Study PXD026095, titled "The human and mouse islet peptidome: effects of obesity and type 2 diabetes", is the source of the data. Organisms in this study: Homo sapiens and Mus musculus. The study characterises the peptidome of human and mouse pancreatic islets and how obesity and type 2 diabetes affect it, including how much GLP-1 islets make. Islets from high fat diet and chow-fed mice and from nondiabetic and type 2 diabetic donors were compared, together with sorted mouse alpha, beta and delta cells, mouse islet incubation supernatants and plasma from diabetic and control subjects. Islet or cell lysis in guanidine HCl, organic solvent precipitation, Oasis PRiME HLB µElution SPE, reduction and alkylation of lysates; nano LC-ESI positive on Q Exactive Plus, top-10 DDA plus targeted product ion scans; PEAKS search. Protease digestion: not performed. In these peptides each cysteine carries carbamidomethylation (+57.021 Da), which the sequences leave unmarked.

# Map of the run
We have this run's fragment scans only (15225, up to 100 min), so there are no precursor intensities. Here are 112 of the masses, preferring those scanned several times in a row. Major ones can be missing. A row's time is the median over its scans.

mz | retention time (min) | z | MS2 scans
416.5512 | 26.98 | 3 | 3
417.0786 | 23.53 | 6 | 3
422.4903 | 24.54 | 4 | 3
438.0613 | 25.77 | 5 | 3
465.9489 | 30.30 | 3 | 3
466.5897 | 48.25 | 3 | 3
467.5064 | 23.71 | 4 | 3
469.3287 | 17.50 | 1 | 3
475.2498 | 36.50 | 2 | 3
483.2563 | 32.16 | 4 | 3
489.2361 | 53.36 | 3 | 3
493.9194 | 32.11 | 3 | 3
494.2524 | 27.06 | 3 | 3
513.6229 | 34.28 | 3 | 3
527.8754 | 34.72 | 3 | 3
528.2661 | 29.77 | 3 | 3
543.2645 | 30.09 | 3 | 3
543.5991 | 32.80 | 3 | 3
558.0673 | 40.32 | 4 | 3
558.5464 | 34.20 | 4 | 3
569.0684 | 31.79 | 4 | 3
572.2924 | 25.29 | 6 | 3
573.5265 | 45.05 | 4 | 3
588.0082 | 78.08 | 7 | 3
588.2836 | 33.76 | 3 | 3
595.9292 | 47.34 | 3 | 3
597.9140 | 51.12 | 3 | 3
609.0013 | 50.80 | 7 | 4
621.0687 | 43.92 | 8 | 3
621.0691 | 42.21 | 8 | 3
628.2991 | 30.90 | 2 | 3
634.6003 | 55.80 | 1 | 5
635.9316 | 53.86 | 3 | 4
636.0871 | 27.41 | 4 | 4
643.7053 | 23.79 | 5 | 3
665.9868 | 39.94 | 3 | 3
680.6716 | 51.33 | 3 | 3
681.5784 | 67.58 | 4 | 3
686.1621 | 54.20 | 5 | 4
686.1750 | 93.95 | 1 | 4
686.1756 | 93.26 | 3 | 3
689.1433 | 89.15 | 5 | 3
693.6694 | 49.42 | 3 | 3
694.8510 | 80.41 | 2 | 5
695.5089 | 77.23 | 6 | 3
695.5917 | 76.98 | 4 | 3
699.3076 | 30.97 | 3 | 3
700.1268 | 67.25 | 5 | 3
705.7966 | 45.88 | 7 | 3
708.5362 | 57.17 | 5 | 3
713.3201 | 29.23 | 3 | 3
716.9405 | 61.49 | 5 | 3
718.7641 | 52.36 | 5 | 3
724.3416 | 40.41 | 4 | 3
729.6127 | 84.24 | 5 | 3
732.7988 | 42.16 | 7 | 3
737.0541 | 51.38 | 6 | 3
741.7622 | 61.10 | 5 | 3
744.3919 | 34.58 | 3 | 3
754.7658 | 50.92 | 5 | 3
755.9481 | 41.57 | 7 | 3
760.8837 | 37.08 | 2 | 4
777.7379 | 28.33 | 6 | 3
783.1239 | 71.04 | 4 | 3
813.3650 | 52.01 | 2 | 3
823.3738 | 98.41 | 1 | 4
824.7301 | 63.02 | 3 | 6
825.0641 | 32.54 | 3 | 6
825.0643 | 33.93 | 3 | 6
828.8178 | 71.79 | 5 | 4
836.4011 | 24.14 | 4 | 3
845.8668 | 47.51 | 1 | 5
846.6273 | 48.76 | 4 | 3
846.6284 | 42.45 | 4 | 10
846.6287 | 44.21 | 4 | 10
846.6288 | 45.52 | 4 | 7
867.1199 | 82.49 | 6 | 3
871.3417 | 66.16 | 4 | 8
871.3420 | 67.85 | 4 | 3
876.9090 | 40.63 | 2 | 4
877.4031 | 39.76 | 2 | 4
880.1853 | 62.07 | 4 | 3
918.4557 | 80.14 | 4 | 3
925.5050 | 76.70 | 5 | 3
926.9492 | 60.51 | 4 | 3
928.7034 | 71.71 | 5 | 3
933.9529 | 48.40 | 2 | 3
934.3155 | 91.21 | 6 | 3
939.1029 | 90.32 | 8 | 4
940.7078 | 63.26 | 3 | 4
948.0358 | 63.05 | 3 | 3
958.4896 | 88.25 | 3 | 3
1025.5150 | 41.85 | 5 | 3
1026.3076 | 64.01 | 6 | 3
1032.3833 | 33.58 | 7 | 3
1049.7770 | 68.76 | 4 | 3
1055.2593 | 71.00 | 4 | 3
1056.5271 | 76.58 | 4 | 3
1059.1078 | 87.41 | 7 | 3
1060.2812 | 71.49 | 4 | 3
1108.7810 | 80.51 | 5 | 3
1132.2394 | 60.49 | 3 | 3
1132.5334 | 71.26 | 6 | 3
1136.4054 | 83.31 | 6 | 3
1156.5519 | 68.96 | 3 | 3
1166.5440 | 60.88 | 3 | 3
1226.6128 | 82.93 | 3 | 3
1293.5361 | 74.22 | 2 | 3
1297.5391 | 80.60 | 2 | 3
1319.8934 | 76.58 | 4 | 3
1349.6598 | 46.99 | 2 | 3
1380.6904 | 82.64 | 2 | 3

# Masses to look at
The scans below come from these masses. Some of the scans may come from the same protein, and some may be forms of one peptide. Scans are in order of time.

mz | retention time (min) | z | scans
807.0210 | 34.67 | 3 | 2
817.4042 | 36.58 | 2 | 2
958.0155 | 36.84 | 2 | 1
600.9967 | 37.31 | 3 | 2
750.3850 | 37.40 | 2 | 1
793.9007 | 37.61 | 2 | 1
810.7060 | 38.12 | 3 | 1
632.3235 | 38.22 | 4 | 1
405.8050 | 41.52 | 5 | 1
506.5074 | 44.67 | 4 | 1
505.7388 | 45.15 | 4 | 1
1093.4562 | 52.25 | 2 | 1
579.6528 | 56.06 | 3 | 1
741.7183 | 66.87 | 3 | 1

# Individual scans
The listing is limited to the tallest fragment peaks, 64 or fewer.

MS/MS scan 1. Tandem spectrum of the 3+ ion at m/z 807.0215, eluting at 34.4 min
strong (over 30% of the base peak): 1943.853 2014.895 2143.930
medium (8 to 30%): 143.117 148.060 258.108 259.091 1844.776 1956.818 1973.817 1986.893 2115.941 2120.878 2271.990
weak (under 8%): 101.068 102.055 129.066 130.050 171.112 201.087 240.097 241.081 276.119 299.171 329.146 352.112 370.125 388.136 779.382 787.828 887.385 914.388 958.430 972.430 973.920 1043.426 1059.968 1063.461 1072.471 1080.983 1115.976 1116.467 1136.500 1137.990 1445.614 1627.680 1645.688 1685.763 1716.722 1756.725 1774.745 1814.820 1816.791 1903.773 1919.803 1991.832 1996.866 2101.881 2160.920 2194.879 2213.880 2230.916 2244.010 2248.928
Leading candidate: GLQEAAEERESAREEEEAEQE (fairly high, 90%)
Fragment assignments:
- y1, 148.06
- y2, 276.12
- y17, 1991.83
- y18, 2120.88
- y19, 2248.93
- b2, 171.11
- b3, 299.17
- b15, 1685.76
- b16, 1814.82
- b17, 1943.85
- b17 2+, 972.43
- b18, 2014.90
- b19, 2143.93
- b19 2+, 1072.47
- b20, 2271.99
- b20 2+, 1136.50
- y1-H2O, 130.05
- y2-H2O, 258.11
- y2-NH3, 259.09
- y3-NH3, 388.14
- y13-NH3 2+, 787.83
- y16-NH3, 1903.77
- y17-H2O, 1973.82
- y19-H2O, 2230.92
- y19-H2O 2+, 1115.98
- y19-NH3 2+, 1116.47
- b18-H2O, 1996.87
- b19-H2O 2+, 1063.46
- a2, 143.12
- a18, 1986.89
- a19, 2115.94
- a20, 2244.01
- int EA, 201.09
- int QEA, 329.15
- imm(E), 102.06

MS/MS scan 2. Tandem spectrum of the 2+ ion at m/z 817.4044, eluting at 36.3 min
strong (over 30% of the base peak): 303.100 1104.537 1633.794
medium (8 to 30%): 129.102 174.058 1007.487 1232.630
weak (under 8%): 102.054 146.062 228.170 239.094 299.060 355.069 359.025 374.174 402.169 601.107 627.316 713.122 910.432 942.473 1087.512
Leading candidate: [+42.0106]-MEVKPPPGRPQPDSG (fairly high, 90%)
Fragment assignments:
- y9, 910.43
- y10, 1007.49
- y11, 1104.54
- y12, 1232.63
- b1, 174.06
- b2, 303.10
- b3, 402.17
- b5, 627.32
- y11-NH3, 1087.51
- a1, 146.06
- a3, 374.17
- parent, 1633.79
- int VK, 228.17
- imm(E), 102.05

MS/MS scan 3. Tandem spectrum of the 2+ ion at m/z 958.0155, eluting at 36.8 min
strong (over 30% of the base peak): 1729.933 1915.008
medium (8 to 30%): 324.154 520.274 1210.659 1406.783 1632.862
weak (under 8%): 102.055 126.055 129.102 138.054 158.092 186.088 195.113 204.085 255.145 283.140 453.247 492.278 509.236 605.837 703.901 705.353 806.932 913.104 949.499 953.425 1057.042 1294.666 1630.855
Leading candidate: NAPPEPVPPPRAAPAPTHV (fairly high, 90%)
Fragment assignments:
- y2, 255.15
- y4, 453.25
- y12, 1210.66
- y12 2+, 605.84
- y14, 1406.78
- y14 2+, 703.90
- y16, 1632.86
- y17, 1729.93
- b2, 186.09
- b3, 283.14
- b5, 509.24
- b7, 705.35
- b13, 1294.67
- a2, 158.09
- parent-NH3 2+, 949.50
- parent, 1915.01
- int PP, 195.11
- int PPE, 324.15
- int PPEPV, 520.27
- imm(E), 102.06

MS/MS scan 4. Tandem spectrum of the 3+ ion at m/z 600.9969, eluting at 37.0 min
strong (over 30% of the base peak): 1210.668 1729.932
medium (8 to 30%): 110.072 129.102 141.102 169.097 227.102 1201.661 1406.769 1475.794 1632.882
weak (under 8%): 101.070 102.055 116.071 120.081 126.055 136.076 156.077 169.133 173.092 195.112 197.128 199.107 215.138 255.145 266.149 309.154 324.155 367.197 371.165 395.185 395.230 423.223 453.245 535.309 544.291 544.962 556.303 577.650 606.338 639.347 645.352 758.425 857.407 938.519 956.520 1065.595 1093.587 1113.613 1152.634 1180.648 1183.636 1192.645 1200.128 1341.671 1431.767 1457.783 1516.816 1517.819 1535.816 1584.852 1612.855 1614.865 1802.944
Compared with scan 3, the neutral mass is about 114.05 Da lighter. Recurring here: scan 3's y2, y4, y12, y16 and y17. Shifted by that mass: scan 3's b3 to 169.10 (b2 here).
Leading candidate: APPEPVPPPRAAPAPTHV (high, 99%)
Fragment assignments:
- y2, 255.15
- y4, 453.25
- y11, 1113.61
- y12, 1210.67
- y15, 1535.82
- y16, 1632.88
- y16 3+, 544.96
- y17, 1729.93
- b2, 169.10
- b3, 266.15
- b12, 1180.65
- b13 2+, 639.35
- y12-H2O, 1192.65
- y15-H2O, 1517.82
- y16-H2O, 1614.87
- a2, 141.10
- int PV-CO, 169.13
- int PP, 195.11
- int PV, 197.13
- int PT, 199.11
- int PE, 227.10
- int PPE, 324.16
- int PAPT, 367.20
- int PEPV, 423.22
- imm(E), 102.06
- imm(H), 110.07

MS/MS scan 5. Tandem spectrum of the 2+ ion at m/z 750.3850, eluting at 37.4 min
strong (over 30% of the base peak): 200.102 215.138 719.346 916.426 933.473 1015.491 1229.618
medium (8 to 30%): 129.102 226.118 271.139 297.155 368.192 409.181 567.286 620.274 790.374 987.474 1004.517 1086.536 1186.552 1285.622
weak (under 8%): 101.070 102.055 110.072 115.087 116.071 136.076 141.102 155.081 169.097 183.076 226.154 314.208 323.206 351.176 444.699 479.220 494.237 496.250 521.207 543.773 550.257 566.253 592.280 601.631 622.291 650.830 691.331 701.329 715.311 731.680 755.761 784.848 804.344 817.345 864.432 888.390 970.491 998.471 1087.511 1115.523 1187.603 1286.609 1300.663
Leading candidate: AQAPQAPGDNHVVPV (high, 99%)
Fragment assignments:
- y2, 215.14
- y3, 314.21
- y9, 933.47
- y10, 1004.52
- y12, 1229.62
- y13, 1300.66
- y13 2+, 650.83
- b2, 200.10
- b3, 271.14
- b4, 368.19
- b5, 496.25
- b6, 567.29
- b12, 1186.55
- b13, 1285.62
- y10-NH3, 987.47
- b2-NH3, 183.08
- b5-NH3, 479.22
- b6-NH3, 550.26
- int AP-CO, 141.10
- int PG, 155.08
- int AP, 169.10
- int PQ, 226.12
- int QAP, 297.16
- int NHV, 351.18
- int PGDNH, 521.21
- int PQAPGD, 566.25
- int PGDNHV, 620.27
- imm(Q), 101.07
- imm(H), 110.07

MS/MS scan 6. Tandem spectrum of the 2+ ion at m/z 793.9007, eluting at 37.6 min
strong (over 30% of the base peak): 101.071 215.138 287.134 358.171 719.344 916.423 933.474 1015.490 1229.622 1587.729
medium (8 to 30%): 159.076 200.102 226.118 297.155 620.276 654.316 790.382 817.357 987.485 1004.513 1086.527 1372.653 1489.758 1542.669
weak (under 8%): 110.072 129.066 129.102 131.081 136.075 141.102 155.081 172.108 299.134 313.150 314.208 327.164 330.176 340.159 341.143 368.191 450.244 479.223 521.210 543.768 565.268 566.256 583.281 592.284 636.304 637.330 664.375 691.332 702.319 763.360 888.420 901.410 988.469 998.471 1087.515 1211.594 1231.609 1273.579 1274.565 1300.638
Against scan 5, this peptide measures about 87.03 Da heavier. Shared peaks include scan 5's y2, y3, y9, y10 and y12. Moved by the same mass: scan 5's b2 to 287.13 (b3 here), b3 to 358.17 (b4 here), b5 to 583.28 (b6 here), b6 to 654.32 (b7 here), b12 to 1273.58 (b13 here).
Leading candidate: SAQAPQAPGDNHVVPV (high, 99%)
Fragment assignments:
- y2, 215.14
- y3, 314.21
- y6, 664.38
- y9, 933.47
- y10, 1004.51
- y12, 1229.62
- b2, 159.08
- b3, 287.13
- b4, 358.17
- b6, 583.28
- b7, 654.32
- b13, 1273.58
- b14, 1372.65
- y10-NH3, 987.49
- b4-H2O, 340.16
- b4-NH3, 341.14
- b6-H2O, 565.27
- b6-NH3, 566.26
- b7-H2O, 636.30
- b9-H2O, 790.38
- a2, 131.08
- a4, 330.18
- int PG, 155.08
- int AQ-CO, 172.11
- int AQ, 200.10
- int PQ, 226.12
- int QAP, 297.16
- int AQAP, 368.19
- int NHVV, 450.24
- int PGDNH, 521.21
- int PGDNHV, 620.28
- imm(Q), 101.07
- imm(H), 110.07

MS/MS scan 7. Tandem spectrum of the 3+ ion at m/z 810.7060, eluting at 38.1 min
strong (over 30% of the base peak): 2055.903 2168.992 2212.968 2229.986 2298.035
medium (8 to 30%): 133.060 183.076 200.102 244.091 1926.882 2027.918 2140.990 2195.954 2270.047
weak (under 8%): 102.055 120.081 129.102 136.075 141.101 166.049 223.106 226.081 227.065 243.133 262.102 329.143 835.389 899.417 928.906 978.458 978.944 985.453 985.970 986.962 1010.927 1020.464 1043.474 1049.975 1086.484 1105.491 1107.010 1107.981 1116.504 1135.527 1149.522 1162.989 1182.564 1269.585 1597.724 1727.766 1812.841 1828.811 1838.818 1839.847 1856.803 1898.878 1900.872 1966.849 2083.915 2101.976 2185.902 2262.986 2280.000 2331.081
Leading candidate: AQEEAEAEERRLQEQEELEN (fairly high, 90%)
Fragment assignments:
- y1, 133.06
- y2, 262.10
- y16 2+, 986.96
- b2, 200.10
- b3, 329.14
- b14 2+, 835.39
- b15 2+, 899.42
- b16, 1926.88
- b17, 2055.90
- b18, 2168.99
- b19, 2298.04
- b19 2+, 1149.52
- y2-H2O, 244.09
- y18-H2O, 2212.97
- b2-NH3, 183.08
- a16, 1898.88
- a17, 2027.92
- a18, 2140.99
- a19, 2270.05
- int EL, 243.13
- imm(E), 102.06

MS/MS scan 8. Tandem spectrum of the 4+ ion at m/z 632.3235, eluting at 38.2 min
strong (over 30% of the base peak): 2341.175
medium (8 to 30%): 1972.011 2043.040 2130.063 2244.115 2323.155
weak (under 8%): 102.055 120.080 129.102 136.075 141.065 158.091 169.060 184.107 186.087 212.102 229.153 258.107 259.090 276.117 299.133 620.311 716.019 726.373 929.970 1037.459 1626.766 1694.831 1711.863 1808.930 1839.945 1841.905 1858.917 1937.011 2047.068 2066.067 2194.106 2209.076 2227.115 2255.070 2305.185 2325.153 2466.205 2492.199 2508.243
Leading candidate: ANPNSAIFGGARPREEVVQKEQE (fairly high, 90%)
Fragment assignments:
- y2, 276.12
- y15, 1711.86
- y16, 1858.92
- y16 2+, 929.97
- y16 3+, 620.31
- y17, 1972.01
- y18, 2043.04
- y19, 2130.06
- y20, 2244.12
- y21, 2341.18
- b2, 186.09
- y2-H2O, 258.11
- y2-NH3, 259.09
- y15-NH3, 1694.83
- y16-NH3, 1841.91
- y20-NH3, 2227.12
- y21-H2O, 2323.16
- b2-NH3, 169.06
- a2, 158.09
- int NP-CO, 184.11
- int NP, 212.10
- int PNS, 299.13
- imm(E), 102.06
- imm(F), 120.08

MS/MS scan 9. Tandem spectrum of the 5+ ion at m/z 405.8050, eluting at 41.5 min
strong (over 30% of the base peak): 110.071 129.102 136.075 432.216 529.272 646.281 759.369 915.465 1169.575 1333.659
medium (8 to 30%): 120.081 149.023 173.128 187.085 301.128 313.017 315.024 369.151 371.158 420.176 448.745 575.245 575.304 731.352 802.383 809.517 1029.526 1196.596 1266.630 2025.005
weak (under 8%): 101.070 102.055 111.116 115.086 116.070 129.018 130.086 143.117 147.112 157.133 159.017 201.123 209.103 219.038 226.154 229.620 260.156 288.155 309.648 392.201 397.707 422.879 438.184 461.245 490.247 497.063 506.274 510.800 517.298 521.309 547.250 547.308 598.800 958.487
Leading candidate: HYHHALPPSRHYPGREA (high, 99%)
Fragment assignments:
- y4, 432.22
- y5, 529.27
- y10, 1169.58
- y11, 1266.63
- y11 3+, 422.88
- b2, 301.13
- b3, 438.18
- b4, 575.25
- b5, 646.28
- b6, 759.37
- b10, 1196.60
- b10 2+, 598.80
- b11, 1333.66
- b3-H2O, 420.18
- a4, 547.25
- int HA, 209.10
- int PPSRH, 575.30
- imm(E), 102.06
- imm(H), 110.07
- imm(Y), 136.08

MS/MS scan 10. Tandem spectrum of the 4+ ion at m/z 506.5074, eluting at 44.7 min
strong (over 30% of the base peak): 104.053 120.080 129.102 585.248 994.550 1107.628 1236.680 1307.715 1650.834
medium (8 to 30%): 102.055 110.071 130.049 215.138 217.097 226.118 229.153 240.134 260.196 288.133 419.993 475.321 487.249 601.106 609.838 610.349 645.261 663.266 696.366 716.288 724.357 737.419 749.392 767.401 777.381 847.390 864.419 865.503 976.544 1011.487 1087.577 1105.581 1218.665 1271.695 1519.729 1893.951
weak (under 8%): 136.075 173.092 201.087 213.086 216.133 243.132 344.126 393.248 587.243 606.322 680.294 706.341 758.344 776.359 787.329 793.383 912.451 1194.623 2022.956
Leading candidate: [+42.0106]-SDKPDMAEIEKFDKSKL (high, 99%)
Fragment assignments:
- y2, 260.20
- y4, 475.32
- y6, 737.42
- y7, 865.50
- y8, 994.55
- y9, 1107.63
- y10, 1236.68
- y11, 1307.72
- y14, 1650.83
- y16, 1893.95
- b1, 130.05
- b5, 585.25
- b6, 716.29
- b7, 787.33
- y8-H2O, 976.54
- y10-H2O, 1218.67
- y10-H2O 2+, 609.84
- a1, 102.06
- int AE-CO, 173.09
- int AE, 201.09
- int PD, 213.09
- int EI-CO, 215.14
- int KS, 216.13
- int EI, 243.13
- int PDM, 344.13
- imm(M), 104.05
- imm(F), 120.08

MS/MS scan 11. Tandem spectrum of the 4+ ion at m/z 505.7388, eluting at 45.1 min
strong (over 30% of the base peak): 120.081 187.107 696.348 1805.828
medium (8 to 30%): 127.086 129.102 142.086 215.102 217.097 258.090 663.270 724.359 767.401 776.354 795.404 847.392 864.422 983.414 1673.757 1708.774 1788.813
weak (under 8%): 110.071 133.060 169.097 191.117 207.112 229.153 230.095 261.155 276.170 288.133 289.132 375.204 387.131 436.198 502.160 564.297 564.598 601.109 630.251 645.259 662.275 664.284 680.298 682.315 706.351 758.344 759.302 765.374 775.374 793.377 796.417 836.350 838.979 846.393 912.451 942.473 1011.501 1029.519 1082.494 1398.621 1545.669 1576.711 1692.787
Leading candidate: DVPCEDKFSFVCKFKN (high, 99%)
Fragment assignments:
- y1, 133.06
- y2, 261.16
- y5, 696.35
- y8, 1029.52
- y13, 1708.77
- y14, 1805.83
- b2, 215.10
- y8-H2O, 1011.50
- y14-NH3, 1788.81
- a2, 187.11
- int PC-CO, 230.10
- int PC, 258.09
- int KF, 276.17
- int CK, 289.13
- int PCE, 387.13
- int CKF, 436.20
- int PCED, 502.16
- int CKFK, 564.30
- int PCEDK, 630.25
- imm(F), 120.08

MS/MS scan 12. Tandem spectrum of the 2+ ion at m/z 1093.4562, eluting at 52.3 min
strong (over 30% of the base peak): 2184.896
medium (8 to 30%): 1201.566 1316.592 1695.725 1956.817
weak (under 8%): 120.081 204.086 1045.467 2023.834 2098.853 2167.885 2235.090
Leading candidate: [+42.0106]-ADFDTYDDRAYSSFGGGRGS (fairly high, 90%)
Fragment assignments:
- y11, 1045.47
- y12, 1201.57
- y13, 1316.59
- y16, 1695.73
- b18, 2023.83
- imm(F), 120.08

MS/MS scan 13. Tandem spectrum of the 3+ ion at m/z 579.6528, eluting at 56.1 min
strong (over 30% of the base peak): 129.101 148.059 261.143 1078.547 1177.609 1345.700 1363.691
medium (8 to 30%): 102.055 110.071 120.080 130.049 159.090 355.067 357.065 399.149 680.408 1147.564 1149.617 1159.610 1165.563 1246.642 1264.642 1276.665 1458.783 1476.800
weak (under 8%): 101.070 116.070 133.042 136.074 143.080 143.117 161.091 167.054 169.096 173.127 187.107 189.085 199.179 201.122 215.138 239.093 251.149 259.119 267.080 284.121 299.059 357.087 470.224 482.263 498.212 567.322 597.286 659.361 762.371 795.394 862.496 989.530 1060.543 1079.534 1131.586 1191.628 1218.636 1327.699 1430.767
Leading candidate: STKLHLPADDVVSIIE (high, 99%)
Fragment assignments:
- y1, 148.06
- y2, 261.14
- b2, 189.09
- b5, 567.32
- b6, 680.41
- b9 2+, 482.26
- b10, 1078.55
- b11, 1177.61
- b12, 1276.67
- b14, 1476.80
- y1-H2O, 130.05
- b10-H2O, 1060.54
- b11-H2O, 1159.61
- b13-H2O, 1345.70
- b14-H2O, 1458.78
- a2, 161.09
- a11, 1149.62
- int PA, 169.10
- int SI-CO, 173.13
- int VS, 187.11
- int SI, 201.12
- int LH, 251.15
- int PAD, 284.12
- int PADD, 399.15
- int PADDV, 498.21
- int PADDVV, 597.29
- imm(E), 102.06
- imm(H), 110.07

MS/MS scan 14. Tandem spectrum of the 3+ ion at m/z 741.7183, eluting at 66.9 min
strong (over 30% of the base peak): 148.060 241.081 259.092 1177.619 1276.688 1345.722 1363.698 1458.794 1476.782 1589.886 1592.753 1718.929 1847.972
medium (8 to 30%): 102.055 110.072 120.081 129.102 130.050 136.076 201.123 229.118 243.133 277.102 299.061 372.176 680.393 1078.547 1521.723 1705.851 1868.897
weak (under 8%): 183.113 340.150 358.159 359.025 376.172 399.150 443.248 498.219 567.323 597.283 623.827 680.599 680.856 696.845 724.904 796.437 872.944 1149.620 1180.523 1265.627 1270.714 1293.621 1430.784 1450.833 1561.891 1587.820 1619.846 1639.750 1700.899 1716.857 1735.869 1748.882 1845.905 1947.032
Compared with scan 13, this peptide measures about 486.20 Da heavier. Recurring here: that scan's b5, b10, b11, b12 and y1.
Leading candidate: STKLHLPADDVVSIIEEVEE (high, 99%)
Fragment assignments:
- y1, 148.06
- y2, 277.10
- y3, 376.17
- b5, 567.32
- b10, 1078.55
- b11, 1177.62
- b12, 1276.69
- b15, 1589.89
- b16, 1718.93
- b17, 1847.97
- b18, 1947.03
- y1-H2O, 130.05
- y2-H2O, 259.09
- y3-H2O, 358.16
- b14-H2O, 1458.79
- a11, 1149.62
- a15, 1561.89
- int SI-H2O, 183.11
- int SI, 201.12
- int EV, 229.12
- int IE, 243.13
- int IEE, 372.18
- int PADD, 399.15
- int SIIE, 443.25
- int PADDV, 498.22
- int PADDVV, 597.28
- imm(E), 102.06
- imm(H), 110.07

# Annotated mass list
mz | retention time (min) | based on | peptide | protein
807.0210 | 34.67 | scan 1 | GLQEAAEERESAREEEEAEQE | VGF
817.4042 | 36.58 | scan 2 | [+42.0106]-MEVKPPPGRPQPDSG | HNRNPA3
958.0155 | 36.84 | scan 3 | NAPPEPVPPPRAAPAPTHV | VGF
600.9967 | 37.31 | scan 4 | APPEPVPPPRAAPAPTHV | VGF
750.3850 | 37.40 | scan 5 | AQAPQAPGDNHVVPV | MVP
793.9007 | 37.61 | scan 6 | SAQAPQAPGDNHVVPV | MVP
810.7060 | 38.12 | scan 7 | AQEEAEAEERRLQEQEELEN | VGF
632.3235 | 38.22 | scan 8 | ANPNSAIFGGARPREEVVQKEQE | EIF4H
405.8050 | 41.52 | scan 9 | HYHHALPPSRHYPGREA | VGF
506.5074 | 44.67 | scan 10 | [+42.0106]-SDKPDMAEIEKFDKSKL | TMSB4X
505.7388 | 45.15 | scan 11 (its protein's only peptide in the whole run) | DVPCEDKFSFVCKFKN | REG1A (rests on one peptide)
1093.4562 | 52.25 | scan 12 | [+42.0106]-ADFDTYDDRAYSSFGGGRGS | EIF4H
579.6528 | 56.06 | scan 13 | STKLHLPADDVVSIIE | VGF
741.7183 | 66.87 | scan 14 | STKLHLPADDVVSIIEEVEE | VGF

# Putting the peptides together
- Scans 1, 3, 4, 7, 9, 13 and 14: 7 peptides of Neurosecretory protein VGF (VGF, O15240, Homo sapiens). These scans cover residues 350-370, 459-478, 485-503, 565-581 and 586-605 of its 615 residues.
- Scans 5 and 6: 2 peptides of Major vault protein (MVP, Q14764, Homo sapiens). These scans cover residues 876-891 of its 893 residues.
- Scans 8 and 12: 2 peptides of Eukaryotic translation initiation factor 4H (EIF4H, Q15056, Homo sapiens). These scans cover residues 2-21 and 226-248 of its 248 residues.